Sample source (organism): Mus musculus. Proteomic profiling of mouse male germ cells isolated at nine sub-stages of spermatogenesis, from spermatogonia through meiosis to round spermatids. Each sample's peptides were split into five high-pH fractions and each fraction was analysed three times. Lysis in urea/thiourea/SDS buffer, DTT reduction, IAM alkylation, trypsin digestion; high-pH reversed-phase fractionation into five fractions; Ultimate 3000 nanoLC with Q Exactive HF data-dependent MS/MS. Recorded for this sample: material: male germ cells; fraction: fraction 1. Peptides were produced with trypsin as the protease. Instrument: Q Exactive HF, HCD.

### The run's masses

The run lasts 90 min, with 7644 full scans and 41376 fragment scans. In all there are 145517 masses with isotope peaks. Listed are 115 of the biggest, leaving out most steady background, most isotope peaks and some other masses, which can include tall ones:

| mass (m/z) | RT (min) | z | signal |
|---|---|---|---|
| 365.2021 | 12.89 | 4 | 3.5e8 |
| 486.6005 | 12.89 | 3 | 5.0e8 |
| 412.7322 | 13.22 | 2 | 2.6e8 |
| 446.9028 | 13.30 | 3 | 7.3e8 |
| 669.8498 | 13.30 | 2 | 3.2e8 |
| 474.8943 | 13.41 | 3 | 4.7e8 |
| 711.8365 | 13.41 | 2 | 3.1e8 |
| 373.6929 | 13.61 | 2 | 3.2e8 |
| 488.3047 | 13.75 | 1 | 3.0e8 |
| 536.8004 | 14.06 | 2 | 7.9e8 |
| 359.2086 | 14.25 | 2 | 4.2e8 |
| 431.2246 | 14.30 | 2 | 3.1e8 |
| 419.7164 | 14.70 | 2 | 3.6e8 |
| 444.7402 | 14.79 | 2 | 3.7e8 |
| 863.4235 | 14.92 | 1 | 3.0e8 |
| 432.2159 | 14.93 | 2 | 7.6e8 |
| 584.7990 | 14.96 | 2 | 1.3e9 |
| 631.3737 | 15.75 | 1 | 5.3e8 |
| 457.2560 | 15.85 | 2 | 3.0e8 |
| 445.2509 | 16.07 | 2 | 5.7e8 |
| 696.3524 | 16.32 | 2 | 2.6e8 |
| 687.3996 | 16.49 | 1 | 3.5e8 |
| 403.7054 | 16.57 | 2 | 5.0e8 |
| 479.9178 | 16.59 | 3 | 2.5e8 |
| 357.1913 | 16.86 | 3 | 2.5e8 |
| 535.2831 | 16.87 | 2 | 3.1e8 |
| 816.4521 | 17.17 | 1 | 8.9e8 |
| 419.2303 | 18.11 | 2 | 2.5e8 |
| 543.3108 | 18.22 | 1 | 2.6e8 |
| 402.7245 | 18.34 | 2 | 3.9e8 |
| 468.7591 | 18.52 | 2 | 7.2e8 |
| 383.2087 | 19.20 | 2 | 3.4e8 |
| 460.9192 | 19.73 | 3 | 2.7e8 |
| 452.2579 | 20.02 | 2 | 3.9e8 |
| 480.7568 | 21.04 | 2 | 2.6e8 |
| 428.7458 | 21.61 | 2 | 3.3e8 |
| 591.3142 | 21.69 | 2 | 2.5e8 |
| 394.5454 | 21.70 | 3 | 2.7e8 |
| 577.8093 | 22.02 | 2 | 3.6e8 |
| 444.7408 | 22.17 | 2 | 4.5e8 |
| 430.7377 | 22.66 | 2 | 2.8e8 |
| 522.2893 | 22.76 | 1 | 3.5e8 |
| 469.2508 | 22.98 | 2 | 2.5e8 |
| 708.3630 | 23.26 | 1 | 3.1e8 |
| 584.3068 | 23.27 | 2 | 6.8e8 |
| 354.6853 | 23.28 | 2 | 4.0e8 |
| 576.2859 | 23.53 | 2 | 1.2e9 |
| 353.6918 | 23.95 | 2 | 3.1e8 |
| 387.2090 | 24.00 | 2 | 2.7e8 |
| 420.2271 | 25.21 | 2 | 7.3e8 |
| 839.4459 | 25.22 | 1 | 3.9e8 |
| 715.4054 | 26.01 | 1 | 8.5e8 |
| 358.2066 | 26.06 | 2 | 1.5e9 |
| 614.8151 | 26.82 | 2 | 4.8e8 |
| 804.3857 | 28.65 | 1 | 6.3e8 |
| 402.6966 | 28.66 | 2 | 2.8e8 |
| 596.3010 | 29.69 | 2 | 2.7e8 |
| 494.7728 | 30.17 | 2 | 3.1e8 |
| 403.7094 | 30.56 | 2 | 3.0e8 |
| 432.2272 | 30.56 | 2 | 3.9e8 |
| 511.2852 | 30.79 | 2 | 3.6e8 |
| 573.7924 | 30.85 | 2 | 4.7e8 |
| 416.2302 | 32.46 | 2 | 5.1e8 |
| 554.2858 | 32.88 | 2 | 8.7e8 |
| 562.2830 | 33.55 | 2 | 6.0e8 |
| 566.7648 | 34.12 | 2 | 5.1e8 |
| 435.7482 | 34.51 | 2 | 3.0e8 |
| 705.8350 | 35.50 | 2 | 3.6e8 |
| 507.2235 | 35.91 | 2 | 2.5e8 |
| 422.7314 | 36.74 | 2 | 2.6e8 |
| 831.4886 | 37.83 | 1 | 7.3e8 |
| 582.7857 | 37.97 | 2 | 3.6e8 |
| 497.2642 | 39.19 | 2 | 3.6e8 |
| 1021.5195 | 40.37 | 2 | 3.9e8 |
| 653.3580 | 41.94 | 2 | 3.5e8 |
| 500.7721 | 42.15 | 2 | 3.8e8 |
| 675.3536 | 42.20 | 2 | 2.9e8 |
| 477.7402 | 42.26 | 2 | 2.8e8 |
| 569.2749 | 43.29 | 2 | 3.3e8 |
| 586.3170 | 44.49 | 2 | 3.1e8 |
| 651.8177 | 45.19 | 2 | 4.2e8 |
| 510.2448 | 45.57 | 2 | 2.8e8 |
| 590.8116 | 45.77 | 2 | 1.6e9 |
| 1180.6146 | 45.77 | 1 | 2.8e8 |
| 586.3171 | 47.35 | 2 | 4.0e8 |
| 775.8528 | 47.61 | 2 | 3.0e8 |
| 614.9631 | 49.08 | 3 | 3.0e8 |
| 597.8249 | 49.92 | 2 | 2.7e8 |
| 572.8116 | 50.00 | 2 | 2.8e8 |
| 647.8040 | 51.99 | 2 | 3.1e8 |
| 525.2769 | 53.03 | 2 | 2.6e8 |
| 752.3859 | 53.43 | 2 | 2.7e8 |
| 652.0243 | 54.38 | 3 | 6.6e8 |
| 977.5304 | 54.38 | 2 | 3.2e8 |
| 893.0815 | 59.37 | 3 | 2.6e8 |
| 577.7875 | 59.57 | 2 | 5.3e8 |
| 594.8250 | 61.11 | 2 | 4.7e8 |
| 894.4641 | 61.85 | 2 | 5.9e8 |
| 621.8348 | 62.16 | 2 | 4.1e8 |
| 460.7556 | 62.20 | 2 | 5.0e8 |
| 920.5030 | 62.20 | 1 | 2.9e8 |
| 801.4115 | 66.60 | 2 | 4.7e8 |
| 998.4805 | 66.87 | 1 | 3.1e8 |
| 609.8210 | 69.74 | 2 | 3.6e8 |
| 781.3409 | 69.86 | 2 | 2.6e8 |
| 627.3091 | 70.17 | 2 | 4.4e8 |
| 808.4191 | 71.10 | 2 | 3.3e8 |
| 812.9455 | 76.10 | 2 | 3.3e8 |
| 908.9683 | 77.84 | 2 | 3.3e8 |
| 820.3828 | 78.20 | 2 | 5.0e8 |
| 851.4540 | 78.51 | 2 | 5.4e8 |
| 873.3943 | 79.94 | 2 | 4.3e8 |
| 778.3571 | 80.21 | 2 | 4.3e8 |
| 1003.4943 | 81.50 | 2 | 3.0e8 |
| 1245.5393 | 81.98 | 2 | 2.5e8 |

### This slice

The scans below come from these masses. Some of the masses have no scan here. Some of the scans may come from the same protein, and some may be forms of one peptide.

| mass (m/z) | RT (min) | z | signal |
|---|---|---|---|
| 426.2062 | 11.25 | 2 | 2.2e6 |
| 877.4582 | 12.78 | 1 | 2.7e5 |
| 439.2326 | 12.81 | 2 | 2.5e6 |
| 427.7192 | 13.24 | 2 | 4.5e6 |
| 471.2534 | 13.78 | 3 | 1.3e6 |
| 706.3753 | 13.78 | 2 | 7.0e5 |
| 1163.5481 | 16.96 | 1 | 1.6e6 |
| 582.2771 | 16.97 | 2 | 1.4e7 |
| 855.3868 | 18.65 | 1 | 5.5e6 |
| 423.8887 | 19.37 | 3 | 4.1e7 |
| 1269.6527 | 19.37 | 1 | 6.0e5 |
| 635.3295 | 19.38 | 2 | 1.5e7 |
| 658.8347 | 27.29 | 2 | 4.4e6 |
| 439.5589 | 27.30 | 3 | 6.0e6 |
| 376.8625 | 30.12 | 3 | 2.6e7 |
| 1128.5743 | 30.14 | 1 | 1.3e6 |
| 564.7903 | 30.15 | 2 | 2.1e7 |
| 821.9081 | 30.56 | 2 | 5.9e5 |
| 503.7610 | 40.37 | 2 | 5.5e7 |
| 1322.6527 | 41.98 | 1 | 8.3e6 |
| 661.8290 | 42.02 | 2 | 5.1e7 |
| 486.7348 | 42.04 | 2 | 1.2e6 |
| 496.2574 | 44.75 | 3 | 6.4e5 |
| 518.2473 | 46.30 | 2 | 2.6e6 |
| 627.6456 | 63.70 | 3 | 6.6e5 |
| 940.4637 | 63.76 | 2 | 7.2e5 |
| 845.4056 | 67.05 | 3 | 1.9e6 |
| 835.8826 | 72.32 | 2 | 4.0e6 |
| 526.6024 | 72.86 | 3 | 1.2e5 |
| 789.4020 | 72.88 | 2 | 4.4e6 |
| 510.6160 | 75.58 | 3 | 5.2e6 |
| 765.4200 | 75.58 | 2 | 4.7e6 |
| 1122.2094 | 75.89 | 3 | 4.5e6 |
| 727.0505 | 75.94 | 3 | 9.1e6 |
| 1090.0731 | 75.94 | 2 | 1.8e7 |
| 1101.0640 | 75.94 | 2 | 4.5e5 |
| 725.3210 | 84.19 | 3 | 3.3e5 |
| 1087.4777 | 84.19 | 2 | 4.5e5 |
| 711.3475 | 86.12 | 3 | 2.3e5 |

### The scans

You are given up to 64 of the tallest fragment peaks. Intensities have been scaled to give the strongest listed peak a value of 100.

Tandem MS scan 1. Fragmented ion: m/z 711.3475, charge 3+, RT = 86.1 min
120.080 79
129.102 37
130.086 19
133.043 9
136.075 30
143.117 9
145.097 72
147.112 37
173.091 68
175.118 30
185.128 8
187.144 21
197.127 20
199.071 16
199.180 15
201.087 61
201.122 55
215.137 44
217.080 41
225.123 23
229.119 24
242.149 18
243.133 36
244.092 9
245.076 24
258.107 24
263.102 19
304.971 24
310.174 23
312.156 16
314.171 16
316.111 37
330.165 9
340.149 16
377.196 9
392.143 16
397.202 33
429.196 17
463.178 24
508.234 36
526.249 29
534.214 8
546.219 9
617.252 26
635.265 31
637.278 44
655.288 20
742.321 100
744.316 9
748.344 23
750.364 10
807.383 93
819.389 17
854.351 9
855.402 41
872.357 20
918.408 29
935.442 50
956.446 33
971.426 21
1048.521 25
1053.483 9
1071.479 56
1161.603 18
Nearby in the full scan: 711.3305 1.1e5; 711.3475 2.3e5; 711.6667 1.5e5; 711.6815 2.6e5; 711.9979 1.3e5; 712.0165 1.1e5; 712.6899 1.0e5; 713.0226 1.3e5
Candidate sequences:
1. ELDQEQEVLLQGLEMMAR | 0.99
Annotation:
m/z 175.118: y1
m/z 215.137: a2
m/z 225.123: b2-H2O
m/z 243.133: b2
m/z 330.165: a3
m/z 340.149: b3-H2O
m/z 377.196: y3
m/z 508.234: y4
m/z 637.278: y5
m/z 750.364: y6
m/z 807.383: y7
m/z 854.351: b7-H2O
m/z 872.357: b7
m/z 918.408: y8-NH3
m/z 935.442: y8
m/z 971.426: b8
m/z 1048.521: y9
m/z 1161.603: y10
Another precursor seems to contribute: TAFDEAIAELDTLSEESYK (3+), giving y1 147.112, b2 173.091, y2 310.174, y4 526.249, b6 635.265, y5 655.288, y6 742.321, b7 748.344, b8 819.389, y7 855.402, y9 1071.479

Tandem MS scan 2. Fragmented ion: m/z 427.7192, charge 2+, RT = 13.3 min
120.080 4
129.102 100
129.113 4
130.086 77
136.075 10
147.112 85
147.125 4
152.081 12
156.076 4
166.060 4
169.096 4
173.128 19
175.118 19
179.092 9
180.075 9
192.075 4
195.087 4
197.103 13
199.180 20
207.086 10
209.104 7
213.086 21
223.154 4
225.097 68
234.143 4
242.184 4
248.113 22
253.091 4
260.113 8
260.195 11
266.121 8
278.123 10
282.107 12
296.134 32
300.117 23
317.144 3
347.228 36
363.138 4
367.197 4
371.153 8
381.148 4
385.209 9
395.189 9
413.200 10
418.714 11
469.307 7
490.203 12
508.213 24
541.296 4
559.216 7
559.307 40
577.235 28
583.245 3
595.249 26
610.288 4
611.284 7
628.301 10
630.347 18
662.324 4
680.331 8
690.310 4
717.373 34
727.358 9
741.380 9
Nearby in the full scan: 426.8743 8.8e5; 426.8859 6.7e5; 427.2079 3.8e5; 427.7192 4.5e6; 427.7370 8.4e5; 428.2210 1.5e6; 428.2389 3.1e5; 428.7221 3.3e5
Candidate sequences:
1. HSAPDSLK | 0.99
Annotation:
m/z 129.102: y1-H2O
m/z 130.086: y1-NH3
m/z 147.112: y1
m/z 169.096: internal-AP
m/z 197.103: a2
m/z 207.086: b2-H2O
m/z 213.086: internal-PD
m/z 225.097: b2
m/z 242.184: y2-H2O
m/z 260.195: y2
m/z 278.123: b3-H2O
m/z 282.107: internal-PDS-H2O
m/z 296.134: b3
m/z 300.117: internal-PDS
m/z 347.228: y3
m/z 371.153: internal-SAPD
m/z 413.200: internal-PDSL
m/z 418.714: p-H2O^2+
m/z 490.203: b5-H2O
m/z 508.213: b5
m/z 541.296: y5-H2O
m/z 559.307: y5
m/z 577.235: b6-H2O
m/z 595.249: b6
m/z 630.347: y6
m/z 717.373: y7

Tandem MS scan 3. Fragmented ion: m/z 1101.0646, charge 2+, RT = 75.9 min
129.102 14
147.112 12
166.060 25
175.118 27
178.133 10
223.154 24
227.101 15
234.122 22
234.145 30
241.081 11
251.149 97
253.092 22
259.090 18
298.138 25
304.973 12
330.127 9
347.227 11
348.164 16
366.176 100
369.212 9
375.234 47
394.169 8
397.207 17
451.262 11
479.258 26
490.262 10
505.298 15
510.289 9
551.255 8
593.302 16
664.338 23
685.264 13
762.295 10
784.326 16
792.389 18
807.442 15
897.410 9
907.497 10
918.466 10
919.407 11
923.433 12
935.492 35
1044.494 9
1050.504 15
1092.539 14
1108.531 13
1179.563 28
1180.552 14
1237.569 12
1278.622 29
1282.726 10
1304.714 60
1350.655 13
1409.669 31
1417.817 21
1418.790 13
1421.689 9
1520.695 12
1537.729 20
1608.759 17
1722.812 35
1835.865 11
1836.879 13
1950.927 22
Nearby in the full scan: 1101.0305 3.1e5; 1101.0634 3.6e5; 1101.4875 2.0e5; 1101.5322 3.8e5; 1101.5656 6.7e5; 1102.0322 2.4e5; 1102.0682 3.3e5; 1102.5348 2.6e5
Candidate sequences: none found

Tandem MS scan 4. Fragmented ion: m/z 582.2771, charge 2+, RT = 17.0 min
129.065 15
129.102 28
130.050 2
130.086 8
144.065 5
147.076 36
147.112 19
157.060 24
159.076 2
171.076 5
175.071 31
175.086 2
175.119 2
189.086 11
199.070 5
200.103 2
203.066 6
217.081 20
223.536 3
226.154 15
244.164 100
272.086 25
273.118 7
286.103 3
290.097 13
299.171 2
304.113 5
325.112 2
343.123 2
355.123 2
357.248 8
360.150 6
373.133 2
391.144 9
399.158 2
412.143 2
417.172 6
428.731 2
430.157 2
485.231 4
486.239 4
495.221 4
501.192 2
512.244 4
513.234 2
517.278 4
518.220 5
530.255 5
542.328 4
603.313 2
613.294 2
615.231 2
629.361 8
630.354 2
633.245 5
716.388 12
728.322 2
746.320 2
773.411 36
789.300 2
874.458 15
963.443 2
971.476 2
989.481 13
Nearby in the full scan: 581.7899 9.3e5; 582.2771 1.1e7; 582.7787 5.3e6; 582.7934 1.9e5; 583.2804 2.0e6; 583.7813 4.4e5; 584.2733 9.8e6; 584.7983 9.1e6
Candidate sequences:
1. SSDTGSSNALPK | 0.99
Annotation:
m/z 129.102: y1-H2O
m/z 130.086: y1-NH3
m/z 147.076: a2
m/z 147.112: y1
m/z 157.060: b2-H2O
m/z 159.076: internal-TG
m/z 175.071: b2
m/z 189.086: internal-DT-CO
m/z 199.070: internal-DT-H2O
m/z 203.066: internal-SD
m/z 217.081: internal-DT
m/z 226.154: y2-H2O
m/z 244.164: y2
m/z 272.086: b3-H2O
m/z 273.118: internal-SNA
m/z 286.103: internal-SDT-H2O
m/z 290.097: b3
m/z 299.171: internal-NAL
m/z 304.113: internal-SDT
m/z 357.248: y3
m/z 360.150: internal-SSNA
m/z 373.133: b4-H2O
m/z 391.144: b4
m/z 428.731: y9-H2O^2+
m/z 430.157: b5-H2O
m/z 486.239: y10-H2O^2+
m/z 542.328: y5
m/z 629.361: y6
m/z 716.388: y7
m/z 773.411: y8
m/z 789.300: b9-H2O
m/z 874.458: y9
m/z 971.476: y10-H2O
m/z 989.481: y10

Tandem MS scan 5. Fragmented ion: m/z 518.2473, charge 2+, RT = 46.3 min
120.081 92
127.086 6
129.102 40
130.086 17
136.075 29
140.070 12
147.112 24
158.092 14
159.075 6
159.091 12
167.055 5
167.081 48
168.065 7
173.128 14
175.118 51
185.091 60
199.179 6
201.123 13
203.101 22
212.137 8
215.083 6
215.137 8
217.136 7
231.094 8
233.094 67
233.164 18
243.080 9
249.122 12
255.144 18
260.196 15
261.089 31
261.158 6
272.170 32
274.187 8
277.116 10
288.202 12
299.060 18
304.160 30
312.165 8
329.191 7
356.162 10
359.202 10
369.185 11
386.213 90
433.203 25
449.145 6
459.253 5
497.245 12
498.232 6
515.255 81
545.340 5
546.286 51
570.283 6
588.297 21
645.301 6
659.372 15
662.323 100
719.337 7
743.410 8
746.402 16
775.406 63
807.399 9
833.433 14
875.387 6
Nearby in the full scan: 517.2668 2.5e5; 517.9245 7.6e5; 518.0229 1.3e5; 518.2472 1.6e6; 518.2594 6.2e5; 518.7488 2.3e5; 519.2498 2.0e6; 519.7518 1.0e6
Candidate sequences:
1. EMLFEGGPR | 0.99
Annotation:
m/z 120.081: immonium F
m/z 158.092: y1-NH3
m/z 175.118: y1
m/z 233.094: a2
m/z 233.164: internal-LF-CO
m/z 243.080: b2-H2O
m/z 249.122: internal-FE-CO
m/z 255.144: y2-NH3
m/z 261.089: b2
m/z 261.158: internal-LF
m/z 272.170: y2
m/z 277.116: internal-FE
m/z 312.165: y3-NH3
m/z 329.191: y3
m/z 356.162: b3-H2O
m/z 369.185: y4-NH3
m/z 386.213: y4
m/z 497.245: y5-H2O
m/z 498.232: y5-NH3
m/z 515.255: y5
m/z 645.301: y6-NH3
m/z 662.323: y6
m/z 775.406: y7

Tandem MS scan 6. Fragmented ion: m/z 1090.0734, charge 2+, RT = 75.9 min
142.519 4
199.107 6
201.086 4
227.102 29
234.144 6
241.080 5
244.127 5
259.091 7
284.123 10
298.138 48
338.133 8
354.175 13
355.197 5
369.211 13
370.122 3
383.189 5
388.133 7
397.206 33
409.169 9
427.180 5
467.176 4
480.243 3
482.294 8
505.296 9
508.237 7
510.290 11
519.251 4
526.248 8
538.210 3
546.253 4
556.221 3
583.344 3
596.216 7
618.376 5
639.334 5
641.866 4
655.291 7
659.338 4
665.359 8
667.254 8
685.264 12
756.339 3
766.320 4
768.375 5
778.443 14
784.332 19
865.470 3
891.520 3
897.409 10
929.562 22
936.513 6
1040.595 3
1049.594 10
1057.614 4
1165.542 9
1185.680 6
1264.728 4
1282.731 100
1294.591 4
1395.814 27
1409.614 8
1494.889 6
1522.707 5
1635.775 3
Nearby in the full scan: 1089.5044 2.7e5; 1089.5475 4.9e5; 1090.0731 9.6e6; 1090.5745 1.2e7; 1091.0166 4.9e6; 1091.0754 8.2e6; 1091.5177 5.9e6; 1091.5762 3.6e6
Candidate sequences:
1. EEEPEAVLPGAQPTLISAISK | 0.99
Annotation:
m/z 199.107: internal-PT
m/z 201.086: internal-EA
m/z 227.102: internal-EP
m/z 234.144: y2
m/z 241.080: b2-H2O
m/z 259.091: b2
m/z 298.138: internal-PEA
m/z 354.175: internal-PGAQ
m/z 370.122: b3-H2O
m/z 388.133: b3
m/z 397.206: internal-PEAV
m/z 427.180: internal-EPEA
m/z 467.176: b4-H2O
m/z 505.296: y5
m/z 510.290: internal-PEAVL
m/z 583.344: internal-PTLISA
m/z 596.216: b5-H2O
m/z 618.376: y6
m/z 641.866: y13^2+
m/z 667.254: b6-H2O
m/z 685.264: b6
m/z 756.339: a7
m/z 766.320: b7-H2O
m/z 784.332: b7
m/z 897.409: b8
m/z 929.562: y9
m/z 1040.595: y10-NH3
m/z 1057.614: y10
m/z 1185.680: y12
m/z 1264.728: y13-H2O
m/z 1282.731: y13
m/z 1395.814: y14
m/z 1494.889: y15

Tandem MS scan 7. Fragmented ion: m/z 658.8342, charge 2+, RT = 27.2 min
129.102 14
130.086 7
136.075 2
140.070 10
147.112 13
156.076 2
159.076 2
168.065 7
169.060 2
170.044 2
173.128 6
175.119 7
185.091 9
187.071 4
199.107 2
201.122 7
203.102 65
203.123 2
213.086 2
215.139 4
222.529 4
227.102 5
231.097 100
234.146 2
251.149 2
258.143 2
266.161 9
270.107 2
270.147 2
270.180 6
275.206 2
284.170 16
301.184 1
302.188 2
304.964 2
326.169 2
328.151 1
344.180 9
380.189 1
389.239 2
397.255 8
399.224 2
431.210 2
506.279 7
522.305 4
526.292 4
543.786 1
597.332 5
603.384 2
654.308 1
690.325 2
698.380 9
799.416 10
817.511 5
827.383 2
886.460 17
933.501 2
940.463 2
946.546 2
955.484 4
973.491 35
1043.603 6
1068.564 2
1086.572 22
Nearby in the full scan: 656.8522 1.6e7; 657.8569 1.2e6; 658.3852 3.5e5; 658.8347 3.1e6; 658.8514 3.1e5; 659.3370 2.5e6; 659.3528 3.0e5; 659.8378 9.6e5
Candidate sequences:
1. TELSSTTAELHK | 0.99
Annotation:
m/z 129.102: y1-H2O
m/z 130.086: y1-NH3
m/z 147.112: y1
m/z 173.128: internal-LS-CO
m/z 201.122: internal-LS
m/z 203.102: a2
m/z 213.086: b2-H2O
m/z 231.097: b2
m/z 251.149: internal-LH
m/z 266.161: y2-H2O
m/z 284.170: y2
m/z 326.169: b3-H2O
m/z 344.180: b3
m/z 380.189: internal-ELH
m/z 397.255: y3
m/z 431.210: b4
m/z 526.292: y4
m/z 543.786: y10^2+
m/z 597.332: y5
m/z 698.380: y6
m/z 886.460: y8
m/z 955.484: y9-H2O
m/z 973.491: y9
m/z 1068.564: y10-H2O
m/z 1086.572: y10

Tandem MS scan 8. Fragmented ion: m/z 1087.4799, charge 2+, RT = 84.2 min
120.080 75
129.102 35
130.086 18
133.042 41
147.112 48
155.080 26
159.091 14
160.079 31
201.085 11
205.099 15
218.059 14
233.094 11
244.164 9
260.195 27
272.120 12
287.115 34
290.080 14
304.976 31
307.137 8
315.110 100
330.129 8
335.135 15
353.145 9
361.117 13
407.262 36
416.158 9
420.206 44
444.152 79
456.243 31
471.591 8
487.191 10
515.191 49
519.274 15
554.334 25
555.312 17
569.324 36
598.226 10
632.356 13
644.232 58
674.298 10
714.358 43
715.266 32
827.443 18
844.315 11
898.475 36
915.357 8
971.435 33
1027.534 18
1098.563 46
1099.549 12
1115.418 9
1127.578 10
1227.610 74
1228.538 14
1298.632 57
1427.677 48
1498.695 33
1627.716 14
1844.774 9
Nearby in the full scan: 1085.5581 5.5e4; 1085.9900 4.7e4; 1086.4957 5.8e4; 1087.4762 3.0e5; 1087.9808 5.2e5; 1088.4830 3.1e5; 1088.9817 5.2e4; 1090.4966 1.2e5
Candidate sequences:
1. MTPGC(+57.02)EAEAEAEALC(+57.02)FFIK | 0.99
Annotation:
m/z 120.080: immonium F
m/z 129.102: y1-H2O
m/z 130.086: y1-NH3
m/z 133.042: immonium C(cam)
m/z 147.112: y1
m/z 155.080: internal-PG
m/z 201.085: internal-EA
m/z 205.099: a2
m/z 218.059: internal-GC(+57.02)
m/z 233.094: b2
m/z 260.195: y2
m/z 272.120: internal-AEA
m/z 290.080: internal-C(+57.02)E
m/z 315.110: internal-PGC(+57.02)
m/z 330.129: internal-EAE
m/z 361.117: internal-C(+57.02)EA
m/z 407.262: y3
m/z 416.158: internal-TPGC(+57.02)
m/z 444.152: internal-PGC(+57.02)E
m/z 515.191: internal-PGC(+57.02)EA
m/z 554.334: y4
m/z 644.232: internal-PGC(+57.02)EAE
m/z 714.358: y5
m/z 827.443: y6
m/z 898.475: y7
m/z 971.435: y17^2+
m/z 1027.534: y8
m/z 1098.563: y9
m/z 1227.610: y10
m/z 1298.632: y11
m/z 1427.677: y12

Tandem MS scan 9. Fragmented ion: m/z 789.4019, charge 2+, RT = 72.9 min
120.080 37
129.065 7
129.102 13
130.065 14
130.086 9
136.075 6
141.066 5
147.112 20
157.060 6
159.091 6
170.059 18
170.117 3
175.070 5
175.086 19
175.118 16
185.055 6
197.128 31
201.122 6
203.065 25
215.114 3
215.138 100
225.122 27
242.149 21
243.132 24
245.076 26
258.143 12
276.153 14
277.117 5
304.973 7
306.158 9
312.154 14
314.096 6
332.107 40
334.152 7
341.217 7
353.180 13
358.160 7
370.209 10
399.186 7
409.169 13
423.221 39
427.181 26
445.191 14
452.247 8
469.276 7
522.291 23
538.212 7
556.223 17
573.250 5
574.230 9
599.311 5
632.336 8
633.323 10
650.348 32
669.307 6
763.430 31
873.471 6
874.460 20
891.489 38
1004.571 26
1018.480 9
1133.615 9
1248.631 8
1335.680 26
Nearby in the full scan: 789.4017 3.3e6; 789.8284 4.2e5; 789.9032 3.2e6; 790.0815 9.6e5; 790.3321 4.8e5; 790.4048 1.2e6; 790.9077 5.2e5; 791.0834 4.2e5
Candidate sequences:
1. ELSDEIQIQVFEK | 0.99
Annotation:
m/z 120.080: immonium F
m/z 129.102: y1-H2O
m/z 130.086: y1-NH3
m/z 147.112: y1
m/z 175.070: internal-SD-CO
m/z 185.055: internal-SD-H2O
m/z 201.122: internal-LS
m/z 203.065: internal-SD
m/z 215.138: a2
m/z 225.122: b2-H2O
m/z 242.149: internal-IQ
m/z 243.132: b2
m/z 245.076: internal-DE
m/z 258.143: y2-H2O
m/z 276.153: y2
m/z 277.117: internal-FE
m/z 312.154: b3-H2O
m/z 314.096: internal-SDE-H2O
m/z 332.107: internal-SDE
m/z 341.217: internal-IQV
m/z 358.160: internal-DEI
m/z 370.209: internal-QIQ
m/z 423.221: y3
m/z 427.181: b4-H2O
m/z 445.191: b4
m/z 469.276: internal-QIQV
m/z 522.291: y4
m/z 556.223: b5-H2O
m/z 574.230: b5
m/z 632.336: y5-H2O
m/z 633.323: y5-NH3
m/z 650.348: y5
m/z 669.307: b6-H2O
m/z 763.430: y6
m/z 873.471: y7-H2O
m/z 874.460: y7-NH3
m/z 891.489: y7
m/z 1004.571: y8
m/z 1133.615: y9
m/z 1248.631: y10
m/z 1335.680: y11

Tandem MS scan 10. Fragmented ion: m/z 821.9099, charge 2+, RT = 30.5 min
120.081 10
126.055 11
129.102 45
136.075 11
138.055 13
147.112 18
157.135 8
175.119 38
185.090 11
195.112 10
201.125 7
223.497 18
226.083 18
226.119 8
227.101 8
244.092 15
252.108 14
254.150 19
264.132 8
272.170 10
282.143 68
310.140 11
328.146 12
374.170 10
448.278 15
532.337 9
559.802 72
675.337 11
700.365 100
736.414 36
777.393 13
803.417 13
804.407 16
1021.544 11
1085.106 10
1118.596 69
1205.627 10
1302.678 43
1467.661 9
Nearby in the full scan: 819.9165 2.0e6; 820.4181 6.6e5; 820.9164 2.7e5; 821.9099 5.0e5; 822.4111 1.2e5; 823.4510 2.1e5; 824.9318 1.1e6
Candidate sequences:
1. ENPPSPPTSPAAPQPR | 0.99
Annotation:
m/z 175.119: y1
m/z 185.090: internal-PS
m/z 195.112: internal-PP
m/z 226.083: b2-H2O
m/z 226.119: internal-PQ
m/z 244.092: b2
m/z 264.132: internal-PPS-H2O
m/z 272.170: y2
m/z 282.143: internal-PPS
m/z 559.802: y11^2+
m/z 700.365: y14^2+
m/z 736.414: y7
m/z 1021.544: y10
m/z 1118.596: y11
m/z 1205.627: y12
m/z 1302.678: y13

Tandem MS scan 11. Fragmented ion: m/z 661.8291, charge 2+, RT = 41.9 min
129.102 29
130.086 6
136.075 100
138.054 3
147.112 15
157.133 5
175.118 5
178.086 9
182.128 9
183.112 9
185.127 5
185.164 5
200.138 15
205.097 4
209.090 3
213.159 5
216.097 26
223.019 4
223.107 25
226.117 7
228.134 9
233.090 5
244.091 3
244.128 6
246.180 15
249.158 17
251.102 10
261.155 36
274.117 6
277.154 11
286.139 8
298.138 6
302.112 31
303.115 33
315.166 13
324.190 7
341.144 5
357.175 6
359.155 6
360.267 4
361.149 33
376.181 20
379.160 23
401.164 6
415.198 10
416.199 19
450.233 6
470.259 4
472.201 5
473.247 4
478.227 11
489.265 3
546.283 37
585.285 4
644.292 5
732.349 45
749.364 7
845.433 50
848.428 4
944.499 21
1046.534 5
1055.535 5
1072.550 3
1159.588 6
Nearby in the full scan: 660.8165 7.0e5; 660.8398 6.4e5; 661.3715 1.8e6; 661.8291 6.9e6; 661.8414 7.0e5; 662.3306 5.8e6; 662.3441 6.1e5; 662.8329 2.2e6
Candidate sequences:
1. YSQVLAN(+0.98)GLDNK | 0.98
Annotation:
m/z 129.102: y1-H2O
m/z 130.086: y1-NH3
m/z 136.075: immonium Y
m/z 147.112: y1
m/z 157.133: internal-LA-CO
m/z 185.127: internal-LA
m/z 185.164: internal-VL-CO
m/z 200.138: internal-QV-CO
m/z 213.159: internal-VL
m/z 216.097: internal-SQ
m/z 223.107: a2
m/z 228.134: internal-QV
m/z 233.090: b2-H2O
m/z 244.091: internal-AN(+0.98)G
m/z 244.128: y2-NH3
m/z 251.102: b2
m/z 261.155: y2
m/z 286.139: internal-N(+0.98)GL
m/z 315.166: internal-SQV
m/z 357.175: internal-LAN(+0.98)G
m/z 359.155: y3-NH3
m/z 361.149: b3-H2O
m/z 376.181: y3
m/z 379.160: b3
m/z 401.164: internal-N(+0.98)GLD
m/z 450.233: a4
m/z 478.227: b4
m/z 489.265: y4
m/z 546.283: y5
m/z 644.292: y6-NH3
m/z 732.349: y7
m/z 845.433: y8
m/z 944.499: y9
m/z 1055.535: y10-NH3
m/z 1072.550: y10
m/z 1159.588: y11

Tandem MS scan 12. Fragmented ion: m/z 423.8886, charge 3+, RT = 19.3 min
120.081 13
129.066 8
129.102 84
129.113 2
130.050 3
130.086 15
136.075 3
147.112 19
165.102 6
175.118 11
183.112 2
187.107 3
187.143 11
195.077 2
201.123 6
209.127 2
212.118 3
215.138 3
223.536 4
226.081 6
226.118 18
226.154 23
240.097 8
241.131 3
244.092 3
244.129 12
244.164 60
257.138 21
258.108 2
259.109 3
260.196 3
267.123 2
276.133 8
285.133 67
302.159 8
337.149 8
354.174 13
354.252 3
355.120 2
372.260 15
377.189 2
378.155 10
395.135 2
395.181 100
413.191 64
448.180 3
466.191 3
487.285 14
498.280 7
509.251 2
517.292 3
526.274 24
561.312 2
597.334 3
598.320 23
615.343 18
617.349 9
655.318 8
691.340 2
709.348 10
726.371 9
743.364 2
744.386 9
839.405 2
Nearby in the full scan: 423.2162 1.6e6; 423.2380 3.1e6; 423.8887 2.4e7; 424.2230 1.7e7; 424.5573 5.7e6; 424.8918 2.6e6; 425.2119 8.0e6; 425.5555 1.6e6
Candidate sequences:
1. HFQLEQDKPK | 0.99
Annotation:
m/z 120.081: immonium F
m/z 129.102: y1-H2O
m/z 130.086: y1-NH3
m/z 147.112: y1
m/z 226.154: y2-H2O
m/z 240.097: internal-EQ-H2O
m/z 244.092: internal-QD
m/z 244.129: internal-DK
m/z 244.164: y2
m/z 257.138: a2
m/z 258.108: internal-EQ
m/z 267.123: b2-H2O
m/z 276.133: internal-FQ
m/z 285.133: b2
m/z 372.260: y3
m/z 395.181: b3-H2O
m/z 413.191: b3
m/z 487.285: y4
m/z 498.280: a4
m/z 509.251: b4-NH3
m/z 526.274: b4
m/z 597.334: y5-H2O
m/z 598.320: y5-NH3
m/z 615.343: y5
m/z 655.318: b5
m/z 726.371: y6-H2O
m/z 744.386: y6

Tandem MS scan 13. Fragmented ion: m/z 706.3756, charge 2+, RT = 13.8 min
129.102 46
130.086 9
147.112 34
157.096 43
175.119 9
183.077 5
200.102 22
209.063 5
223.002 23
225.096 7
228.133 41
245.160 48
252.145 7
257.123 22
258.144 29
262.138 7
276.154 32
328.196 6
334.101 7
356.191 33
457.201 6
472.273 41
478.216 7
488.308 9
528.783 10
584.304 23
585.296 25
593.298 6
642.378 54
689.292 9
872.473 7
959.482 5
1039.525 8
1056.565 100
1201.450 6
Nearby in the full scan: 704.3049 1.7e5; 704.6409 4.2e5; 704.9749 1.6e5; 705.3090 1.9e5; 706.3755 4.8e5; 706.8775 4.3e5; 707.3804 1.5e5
Candidate sequences:
1. VGAQPSANSKPVEK | 0.99
Annotation:
m/z 129.102: a2
m/z 130.086: y1-NH3
m/z 147.112: y1
m/z 157.096: b2
m/z 200.102: internal-AQ
m/z 228.133: b3
m/z 257.123: internal-GAQ
m/z 258.144: y2-H2O
m/z 276.154: y2
m/z 328.196: a4
m/z 356.191: b4
m/z 457.201: internal-PSANS
m/z 472.273: y4
m/z 528.783: y10^2+
m/z 584.304: y11-NH3^2+
m/z 585.296: internal-PSANSK
m/z 593.298: b7-H2O
m/z 872.473: y8
m/z 1056.565: y10

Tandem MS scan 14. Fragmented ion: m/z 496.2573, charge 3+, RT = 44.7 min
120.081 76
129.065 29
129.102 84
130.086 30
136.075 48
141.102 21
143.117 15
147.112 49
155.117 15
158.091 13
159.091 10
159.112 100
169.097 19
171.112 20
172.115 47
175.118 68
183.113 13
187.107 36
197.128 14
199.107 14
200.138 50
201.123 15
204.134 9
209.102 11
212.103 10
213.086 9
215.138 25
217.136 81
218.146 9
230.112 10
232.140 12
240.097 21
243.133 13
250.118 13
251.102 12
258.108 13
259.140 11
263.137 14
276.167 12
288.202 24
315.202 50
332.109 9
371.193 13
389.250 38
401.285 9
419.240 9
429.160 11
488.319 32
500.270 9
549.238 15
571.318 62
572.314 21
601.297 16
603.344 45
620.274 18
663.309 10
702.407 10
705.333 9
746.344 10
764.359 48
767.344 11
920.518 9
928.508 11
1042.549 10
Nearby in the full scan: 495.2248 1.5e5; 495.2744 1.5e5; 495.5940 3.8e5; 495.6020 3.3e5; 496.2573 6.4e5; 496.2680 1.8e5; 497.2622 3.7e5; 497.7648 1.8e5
Candidate sequences:
1. EQTAHAFVN(+0.98)VLTR | 0.99
Annotation:
m/z 120.081: immonium F
m/z 158.091: y1-NH3
m/z 175.118: y1
m/z 230.112: a2
m/z 240.097: b2-H2O
m/z 258.108: b2
m/z 259.140: y2-NH3
m/z 276.167: y2
m/z 389.250: y3
m/z 488.319: y4
m/z 549.238: b5-H2O
m/z 603.344: y5
m/z 620.274: b6-H2O
m/z 702.407: y6
m/z 767.344: b7-H2O
m/z 920.518: y8

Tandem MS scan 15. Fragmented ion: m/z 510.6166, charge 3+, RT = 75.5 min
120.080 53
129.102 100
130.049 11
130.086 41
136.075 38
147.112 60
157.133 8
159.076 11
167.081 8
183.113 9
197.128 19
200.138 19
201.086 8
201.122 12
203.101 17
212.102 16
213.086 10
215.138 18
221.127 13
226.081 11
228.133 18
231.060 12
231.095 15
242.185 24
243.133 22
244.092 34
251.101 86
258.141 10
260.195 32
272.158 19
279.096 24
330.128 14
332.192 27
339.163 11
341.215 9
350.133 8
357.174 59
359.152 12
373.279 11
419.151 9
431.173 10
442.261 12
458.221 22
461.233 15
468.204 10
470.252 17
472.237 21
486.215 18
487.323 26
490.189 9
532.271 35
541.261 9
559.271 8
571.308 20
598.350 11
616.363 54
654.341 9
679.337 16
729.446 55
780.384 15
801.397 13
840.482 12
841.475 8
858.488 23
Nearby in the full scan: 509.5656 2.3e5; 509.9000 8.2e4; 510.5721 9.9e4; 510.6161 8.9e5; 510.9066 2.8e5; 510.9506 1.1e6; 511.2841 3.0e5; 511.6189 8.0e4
Candidate sequences:
1. IKN(+0.98)DVTELENLIK | 0.95
Annotation:
m/z 129.102: y1-H2O
m/z 130.086: y1-NH3
m/z 147.112: y1
m/z 242.185: b2
m/z 260.195: y2
m/z 330.128: internal-N(+0.98)DV
m/z 339.163: internal-LEN-H2O
m/z 341.215: internal-NLI
m/z 357.174: internal-LEN
m/z 359.152: internal-KN(+0.98)D
m/z 373.279: y3
m/z 431.173: internal-N(+0.98)DVT
m/z 458.221: internal-KN(+0.98)DV
m/z 472.237: b4
m/z 486.215: internal-ELEN
m/z 487.323: y4
m/z 571.308: b5
m/z 598.350: y5-H2O
m/z 616.363: y5
m/z 654.341: b6-H2O
m/z 729.446: y6
m/z 801.397: b7
m/z 840.482: y7-H2O
m/z 858.488: y7

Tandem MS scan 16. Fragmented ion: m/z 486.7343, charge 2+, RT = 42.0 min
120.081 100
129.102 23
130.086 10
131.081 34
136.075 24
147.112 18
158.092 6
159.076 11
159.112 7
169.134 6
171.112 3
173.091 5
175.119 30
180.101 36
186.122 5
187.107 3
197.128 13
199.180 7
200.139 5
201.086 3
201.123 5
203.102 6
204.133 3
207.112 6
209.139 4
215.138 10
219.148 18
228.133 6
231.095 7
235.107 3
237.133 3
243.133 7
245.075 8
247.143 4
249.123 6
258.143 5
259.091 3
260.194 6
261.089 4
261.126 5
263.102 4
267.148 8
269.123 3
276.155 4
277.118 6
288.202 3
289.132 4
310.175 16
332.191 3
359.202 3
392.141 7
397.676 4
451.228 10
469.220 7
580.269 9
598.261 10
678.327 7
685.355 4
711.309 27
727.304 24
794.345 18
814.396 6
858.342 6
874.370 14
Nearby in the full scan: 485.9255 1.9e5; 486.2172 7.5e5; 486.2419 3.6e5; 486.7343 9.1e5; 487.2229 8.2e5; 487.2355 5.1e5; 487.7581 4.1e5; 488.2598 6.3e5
Candidate sequences:
1. SAEDFIYK | 0.95
Annotation:
m/z 120.081: immonium F
m/z 129.102: y1-H2O
m/z 130.086: y1-NH3
m/z 131.081: a2
m/z 136.075: immonium Y
m/z 147.112: y1
m/z 159.076: b2
m/z 310.175: y2
m/z 392.141: internal-EDF
m/z 685.355: y5
m/z 814.396: y6
Another precursor seems to contribute: IM(+15.99)MEFER (2+), giving y1 175.119, b2 261.126, y3 451.228, y4 580.269, y5 711.309, y6 858.342

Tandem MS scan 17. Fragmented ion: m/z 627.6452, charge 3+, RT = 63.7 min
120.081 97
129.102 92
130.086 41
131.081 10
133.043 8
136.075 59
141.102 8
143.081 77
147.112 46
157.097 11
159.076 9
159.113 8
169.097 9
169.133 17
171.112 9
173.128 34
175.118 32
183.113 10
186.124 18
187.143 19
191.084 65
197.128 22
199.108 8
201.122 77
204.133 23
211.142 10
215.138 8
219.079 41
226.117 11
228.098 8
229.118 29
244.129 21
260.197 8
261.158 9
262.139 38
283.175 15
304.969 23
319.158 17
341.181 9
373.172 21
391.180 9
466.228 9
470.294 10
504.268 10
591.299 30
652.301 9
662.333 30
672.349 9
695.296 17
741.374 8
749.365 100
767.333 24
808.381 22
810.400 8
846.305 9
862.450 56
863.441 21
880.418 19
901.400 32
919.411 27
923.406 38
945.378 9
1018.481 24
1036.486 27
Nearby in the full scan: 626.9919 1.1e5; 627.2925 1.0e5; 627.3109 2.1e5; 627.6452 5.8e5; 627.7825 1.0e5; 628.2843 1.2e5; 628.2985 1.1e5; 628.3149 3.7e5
Candidate sequences:
1. KDLLSDC(+57.02)SVISASLEDK selected as M+1 | 0.99
Annotation:
m/z 129.102: y1-H2O
m/z 130.086: y1-NH3
m/z 133.043: immonium C(cam)
m/z 147.112: y1
m/z 226.117: b2-H2O
m/z 244.129: b2
m/z 262.139: y2
m/z 373.172: y3-H2O
m/z 391.180: y3
m/z 470.294: b4
m/z 504.268: y4
m/z 591.299: y5
m/z 662.333: y6
m/z 672.349: b6
m/z 749.365: y7
m/z 810.400: y15-NH3^2+
m/z 862.450: y8
m/z 901.400: b8-H2O
m/z 919.411: b8
m/z 1018.481: b9

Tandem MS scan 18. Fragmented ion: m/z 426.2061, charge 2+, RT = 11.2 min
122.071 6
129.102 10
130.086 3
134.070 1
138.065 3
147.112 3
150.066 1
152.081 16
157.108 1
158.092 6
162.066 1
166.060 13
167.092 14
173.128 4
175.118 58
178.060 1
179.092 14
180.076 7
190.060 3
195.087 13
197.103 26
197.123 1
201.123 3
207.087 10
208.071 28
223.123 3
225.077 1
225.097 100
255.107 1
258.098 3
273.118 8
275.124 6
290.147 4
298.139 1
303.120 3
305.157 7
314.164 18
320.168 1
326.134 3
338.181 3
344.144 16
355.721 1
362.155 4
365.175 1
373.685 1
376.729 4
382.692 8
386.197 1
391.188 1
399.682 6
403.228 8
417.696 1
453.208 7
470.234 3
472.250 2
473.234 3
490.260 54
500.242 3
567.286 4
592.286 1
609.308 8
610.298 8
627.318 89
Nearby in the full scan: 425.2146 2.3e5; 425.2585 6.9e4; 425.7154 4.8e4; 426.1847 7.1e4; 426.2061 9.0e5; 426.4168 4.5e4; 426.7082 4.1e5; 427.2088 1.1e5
Candidate sequences:
1. SHHSLDR | 0.99
Annotation:
m/z 157.108: y1-H2O
m/z 158.092: y1-NH3
m/z 173.128: internal-SL-CO
m/z 175.118: y1
m/z 197.103: a2
m/z 201.123: internal-SL
m/z 207.087: b2-H2O
m/z 225.097: b2
m/z 273.118: y2-NH3
m/z 275.124: internal-HH
m/z 290.147: y2
m/z 305.157: y5-H2O^2+
m/z 314.164: y5^2+
m/z 320.168: internal-HSL-H2O
m/z 338.181: internal-HSL
m/z 344.144: b3-H2O
m/z 362.155: b3
m/z 373.685: y6-H2O^2+
m/z 382.692: y6^2+
m/z 386.197: y3-NH3
m/z 403.228: y3
m/z 417.696: p-NH3^2+
m/z 453.208: internal-HSLD
m/z 472.250: y4-H2O
m/z 473.234: y4-NH3
m/z 490.260: y4
m/z 609.308: y5-H2O
m/z 610.298: y5-NH3
m/z 627.318: y5

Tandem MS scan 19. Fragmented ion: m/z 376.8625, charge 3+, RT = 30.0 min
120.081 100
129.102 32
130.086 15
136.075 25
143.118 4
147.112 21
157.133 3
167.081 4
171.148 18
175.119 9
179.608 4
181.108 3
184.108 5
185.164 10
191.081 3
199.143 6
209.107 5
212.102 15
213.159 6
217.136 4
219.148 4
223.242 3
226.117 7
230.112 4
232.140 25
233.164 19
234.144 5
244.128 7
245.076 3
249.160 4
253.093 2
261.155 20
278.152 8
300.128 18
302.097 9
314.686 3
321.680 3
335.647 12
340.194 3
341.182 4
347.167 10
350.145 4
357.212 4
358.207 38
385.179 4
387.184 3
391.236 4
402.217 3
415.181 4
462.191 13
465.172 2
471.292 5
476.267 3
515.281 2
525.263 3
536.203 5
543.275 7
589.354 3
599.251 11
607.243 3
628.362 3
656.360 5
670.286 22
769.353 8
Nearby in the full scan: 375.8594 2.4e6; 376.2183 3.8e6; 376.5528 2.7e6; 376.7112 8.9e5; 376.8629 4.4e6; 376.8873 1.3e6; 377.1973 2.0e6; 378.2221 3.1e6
Candidate sequences:
1. FLVVAHDDGR | 0.99
Annotation:
m/z 120.081: immonium F
m/z 171.148: internal-VV-CO
m/z 175.119: y1
m/z 185.164: internal-LV-CO
m/z 199.143: internal-VV
m/z 213.159: internal-LV
m/z 232.140: y2
m/z 233.164: a2
m/z 253.093: internal-HD
m/z 261.155: b2
m/z 300.128: y5^2+
m/z 335.647: y6^2+
m/z 347.167: y3
m/z 385.179: y7^2+
m/z 462.191: y4
m/z 599.251: y5
m/z 670.286: y6
m/z 769.353: y7

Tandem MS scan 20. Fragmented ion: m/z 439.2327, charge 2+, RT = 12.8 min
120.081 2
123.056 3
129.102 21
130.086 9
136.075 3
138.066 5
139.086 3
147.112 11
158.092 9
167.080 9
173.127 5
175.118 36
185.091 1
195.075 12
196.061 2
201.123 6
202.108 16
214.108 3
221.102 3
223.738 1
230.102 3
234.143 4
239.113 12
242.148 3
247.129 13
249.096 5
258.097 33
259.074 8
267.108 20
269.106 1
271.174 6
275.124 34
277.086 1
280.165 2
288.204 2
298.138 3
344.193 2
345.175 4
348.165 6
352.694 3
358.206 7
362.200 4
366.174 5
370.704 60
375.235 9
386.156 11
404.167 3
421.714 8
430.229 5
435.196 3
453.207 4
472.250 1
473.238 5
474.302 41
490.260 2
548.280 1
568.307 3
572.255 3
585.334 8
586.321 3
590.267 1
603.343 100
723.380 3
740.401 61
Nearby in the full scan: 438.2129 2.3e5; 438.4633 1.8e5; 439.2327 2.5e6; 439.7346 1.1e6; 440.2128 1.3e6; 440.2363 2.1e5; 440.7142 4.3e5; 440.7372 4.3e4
Candidate sequences:
1. HHEVSIR | 0.99
Annotation:
m/z 158.092: y1-NH3
m/z 173.127: internal-SI-CO
m/z 175.118: y1
m/z 201.123: internal-SI
m/z 239.113: internal-HE-CO
m/z 247.129: a2
m/z 249.096: internal-HE-H2O
m/z 267.108: internal-HE
m/z 271.174: y2-NH3
m/z 275.124: b2
m/z 288.204: y2
m/z 348.165: internal-HEV-H2O
m/z 358.206: y3-NH3
m/z 366.174: internal-HEV
m/z 370.704: y6^2+
m/z 375.235: y3
m/z 386.156: b3-H2O
m/z 404.167: b3
m/z 430.229: p-H2O^2+
m/z 453.207: internal-HEVS
m/z 474.302: y4
m/z 572.255: b5-H2O
m/z 585.334: y5-H2O
m/z 586.321: y5-NH3
m/z 590.267: b5
m/z 603.343: y5
m/z 723.380: y6-NH3
m/z 740.401: y6

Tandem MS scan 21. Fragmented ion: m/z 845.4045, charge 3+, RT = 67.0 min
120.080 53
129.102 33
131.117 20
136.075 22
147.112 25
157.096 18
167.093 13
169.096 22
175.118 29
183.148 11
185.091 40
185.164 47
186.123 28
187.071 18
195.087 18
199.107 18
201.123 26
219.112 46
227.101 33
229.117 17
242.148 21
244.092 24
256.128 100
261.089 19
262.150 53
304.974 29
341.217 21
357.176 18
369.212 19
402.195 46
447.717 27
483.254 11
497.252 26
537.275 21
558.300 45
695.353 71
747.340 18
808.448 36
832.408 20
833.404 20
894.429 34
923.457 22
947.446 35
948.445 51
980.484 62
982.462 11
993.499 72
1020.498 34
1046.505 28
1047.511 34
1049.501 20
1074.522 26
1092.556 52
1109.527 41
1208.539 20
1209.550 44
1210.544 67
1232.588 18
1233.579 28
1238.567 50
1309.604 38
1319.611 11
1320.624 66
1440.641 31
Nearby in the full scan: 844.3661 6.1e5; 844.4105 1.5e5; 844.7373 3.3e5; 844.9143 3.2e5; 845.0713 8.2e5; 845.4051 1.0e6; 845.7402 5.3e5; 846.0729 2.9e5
Candidate sequences:
1. LQGHTLEDVVMAEEGDIHRPGSAA selected as M+2 | 0.99
Annotation:
m/z 242.148: b2
m/z 402.195: y5
m/z 447.717: b8^2+
m/z 497.252: b9^2+
m/z 537.275: b5
m/z 558.300: y6
m/z 695.353: y7
m/z 894.429: b8
m/z 923.457: y9
m/z 980.484: y10
m/z 993.499: b9
m/z 1092.556: b10
m/z 1109.527: y11
m/z 1238.567: y12
m/z 1309.604: y13
m/z 1440.641: y14

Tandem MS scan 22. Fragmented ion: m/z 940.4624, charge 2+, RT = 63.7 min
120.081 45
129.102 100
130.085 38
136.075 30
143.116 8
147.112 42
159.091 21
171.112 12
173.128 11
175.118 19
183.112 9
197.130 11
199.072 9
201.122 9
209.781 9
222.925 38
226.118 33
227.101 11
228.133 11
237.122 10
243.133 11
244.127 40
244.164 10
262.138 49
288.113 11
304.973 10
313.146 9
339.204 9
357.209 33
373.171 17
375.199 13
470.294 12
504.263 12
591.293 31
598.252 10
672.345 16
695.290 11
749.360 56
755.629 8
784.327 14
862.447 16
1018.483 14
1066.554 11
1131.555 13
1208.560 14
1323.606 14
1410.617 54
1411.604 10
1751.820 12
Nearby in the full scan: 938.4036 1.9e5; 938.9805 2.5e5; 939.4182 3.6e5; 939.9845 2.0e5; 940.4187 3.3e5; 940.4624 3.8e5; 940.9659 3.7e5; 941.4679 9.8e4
Candidate sequences:
1. KDLLSDC(+57.02)SVISASLEDK | 0.99
Annotation:
m/z 129.102: y1-H2O
m/z 130.085: y1-NH3
m/z 147.112: y1
m/z 173.128: internal-LS-CO
m/z 183.112: internal-LS-H2O
m/z 201.122: internal-LS
m/z 226.118: b2-H2O
m/z 227.101: b2-NH3
m/z 243.133: internal-LE
m/z 244.127: b2
m/z 262.138: y2
m/z 339.204: b3-H2O
m/z 357.209: b3
m/z 373.171: y3-H2O
m/z 470.294: b4
m/z 504.263: y4
m/z 591.293: y5
m/z 672.345: b6
m/z 749.360: y7
m/z 862.447: y8
m/z 1018.483: b9
m/z 1131.555: b10
m/z 1208.560: y11
m/z 1323.606: y12
m/z 1410.617: y13
m/z 1751.820: y16

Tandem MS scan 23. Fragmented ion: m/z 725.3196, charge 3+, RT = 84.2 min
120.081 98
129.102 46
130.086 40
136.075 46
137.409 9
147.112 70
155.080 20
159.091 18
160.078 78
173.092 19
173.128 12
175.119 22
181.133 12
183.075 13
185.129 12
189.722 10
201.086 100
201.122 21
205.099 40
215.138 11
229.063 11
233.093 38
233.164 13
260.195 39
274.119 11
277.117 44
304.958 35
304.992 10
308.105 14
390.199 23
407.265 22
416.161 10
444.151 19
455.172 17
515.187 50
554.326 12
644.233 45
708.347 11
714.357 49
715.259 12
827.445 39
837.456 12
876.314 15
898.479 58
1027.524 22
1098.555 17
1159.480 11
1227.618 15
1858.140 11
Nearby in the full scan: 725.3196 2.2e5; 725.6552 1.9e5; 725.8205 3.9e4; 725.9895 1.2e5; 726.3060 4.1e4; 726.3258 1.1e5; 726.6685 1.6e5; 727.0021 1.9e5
The same neutral mass as scan 8, in a different charge state and at about the same time. Recurring here: that scan's y3, y4, y5, y6, y7, y8, y9 and y10.
Candidate sequences:
1. MTPGC(+57.02)EAEAEAEALC(+57.02)FFIK | 0.99
Annotation:
m/z 120.081: immonium F
m/z 129.102: y1-H2O
m/z 130.086: y1-NH3
m/z 147.112: y1
m/z 155.080: internal-PG
m/z 173.092: internal-EA-CO
m/z 183.075: internal-EA-H2O
m/z 185.129: internal-AL
m/z 201.086: internal-EA
m/z 205.099: a2
m/z 233.093: b2
m/z 260.195: y2
m/z 274.119: internal-LC(+57.02)
m/z 308.105: internal-C(+57.02)F
m/z 407.265: y3
m/z 444.151: internal-PGC(+57.02)E
m/z 455.172: internal-C(+57.02)FF
m/z 515.187: internal-PGC(+57.02)EA
m/z 554.326: y4
m/z 644.233: internal-PGC(+57.02)EAE
m/z 714.357: y5
m/z 827.445: y6
m/z 876.314: b8
m/z 898.479: y7
m/z 1027.524: y8
m/z 1098.555: y9
m/z 1227.618: y10

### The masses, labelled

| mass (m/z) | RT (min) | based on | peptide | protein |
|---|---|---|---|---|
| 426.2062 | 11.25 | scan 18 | SHHSLDR | Fasn |
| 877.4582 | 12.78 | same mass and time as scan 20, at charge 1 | HHEVSIR | Nup210 |
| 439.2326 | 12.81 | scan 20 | HHEVSIR | Nup210 |
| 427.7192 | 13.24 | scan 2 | HSAPDSLK | Znf516 |
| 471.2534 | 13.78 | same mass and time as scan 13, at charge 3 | VGAQPSANSKPVEK | Znf516 |
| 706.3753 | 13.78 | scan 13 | VGAQPSANSKPVEK | Znf516 |
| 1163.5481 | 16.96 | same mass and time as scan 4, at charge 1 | SSDTGSSNALPK | Sfr1 |
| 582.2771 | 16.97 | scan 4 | SSDTGSSNALPK | Sfr1 |
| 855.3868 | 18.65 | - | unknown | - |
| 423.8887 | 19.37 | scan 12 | HFQLEQDKPK | Fasn |
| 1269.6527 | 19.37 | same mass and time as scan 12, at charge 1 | HFQLEQDKPK | Fasn |
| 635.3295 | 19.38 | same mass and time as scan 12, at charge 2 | HFQLEQDKPK | Fasn |
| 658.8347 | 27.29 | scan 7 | TELSSTTAELHK | Kif20a |
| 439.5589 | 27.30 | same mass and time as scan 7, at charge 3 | TELSSTTAELHK | Kif20a |
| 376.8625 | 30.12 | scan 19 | FLVVAHDDGR | Fscn1 |
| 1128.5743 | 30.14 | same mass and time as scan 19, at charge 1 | FLVVAHDDGR | Fscn1 |
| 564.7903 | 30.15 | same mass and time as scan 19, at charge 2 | FLVVAHDDGR | Fscn1 |
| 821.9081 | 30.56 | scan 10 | ENPPSPPTSPAAPQPR | Sfr1 |
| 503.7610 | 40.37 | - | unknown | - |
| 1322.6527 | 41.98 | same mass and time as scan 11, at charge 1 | YSQVLAN(+0.98)GLDNK | Rps18 |
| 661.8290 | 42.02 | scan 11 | YSQVLAN(+0.98)GLDNK | Rps18 |
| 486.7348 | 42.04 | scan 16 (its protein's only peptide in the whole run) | SAEDFIYK | Nbeal1 (rests on one peptide) |
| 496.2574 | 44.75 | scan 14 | EQTAHAFVN(+0.98)VLTR | Fasn |
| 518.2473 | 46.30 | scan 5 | EMLFEGGPR | Nup210 |
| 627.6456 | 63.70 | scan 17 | KDLLSDC(+57.02)SVISASLEDK selected as M+1 | Kif20a |
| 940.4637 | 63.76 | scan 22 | KDLLSDC(+57.02)SVISASLEDK | Kif20a |
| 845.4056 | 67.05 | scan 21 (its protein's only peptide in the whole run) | LQGHTLEDVVMAEEGDIHRPGSAA selected as M+2 | Sac3d1 (rests on one peptide) |
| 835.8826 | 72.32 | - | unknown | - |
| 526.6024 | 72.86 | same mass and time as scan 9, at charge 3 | ELSDEIQIQVFEK | Nup210 |
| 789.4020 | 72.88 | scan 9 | ELSDEIQIQVFEK | Nup210 |
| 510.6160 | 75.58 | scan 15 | IKN(+0.98)DVTELENLIK | Sfr1 |
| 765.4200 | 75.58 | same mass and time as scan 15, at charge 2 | IKN(+0.98)DVTELENLIK | Sfr1 |
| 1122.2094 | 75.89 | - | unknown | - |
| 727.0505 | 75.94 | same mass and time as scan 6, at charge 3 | EEEPEAVLPGAQPTLISAISK | Fasn |
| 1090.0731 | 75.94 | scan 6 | EEEPEAVLPGAQPTLISAISK | Fasn |
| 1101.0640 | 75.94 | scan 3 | unknown | - |
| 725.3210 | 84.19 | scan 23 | MTPGC(+57.02)EAEAEAEALC(+57.02)FFIK | Fasn |
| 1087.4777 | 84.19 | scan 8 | MTPGC(+57.02)EAEAEAEALC(+57.02)FFIK | Fasn |
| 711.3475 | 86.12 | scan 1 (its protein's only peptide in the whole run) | ELDQEQEVLLQGLEMMAR | Sapcd2 (rests on one peptide) |

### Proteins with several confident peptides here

- Scans 2 and 13: 2 peptides of Zinc finger protein 516 (Znf516, Q7TSH3). These scans cover residues 932-945 and 961-968 of its 1157 residues.
- Scans 4, 10 and 15: 3 peptides of Swi5-dependent recombination DNA repair protein 1 homolog (Sfr1, Q8BP27). These scans cover residues 63-78, 203-214 and 254-266 of its 319 residues.
- Scans 5, 9 and 20: 3 peptides of Nuclear pore membrane glycoprotein 210 (Nup210, Q9QY81). These scans cover residues 661-669, 1226-1232 and 1273-1285 of its 1886 residues.
- Scans 6, 8, 12, 14, 18 and 23: 5 peptides of Fatty acid synthase (Fasn, P19096). These scans cover residues 1509-1531, 1851-1871, 2348-2366 and 2400-2406 of its 2504 residues.
- Scans 7, 17 and 22: 2 peptides of Kinesin-like protein KIF20A (Kif20a, P97329). These scans cover residues 37-53 and 699-710 of its 887 residues.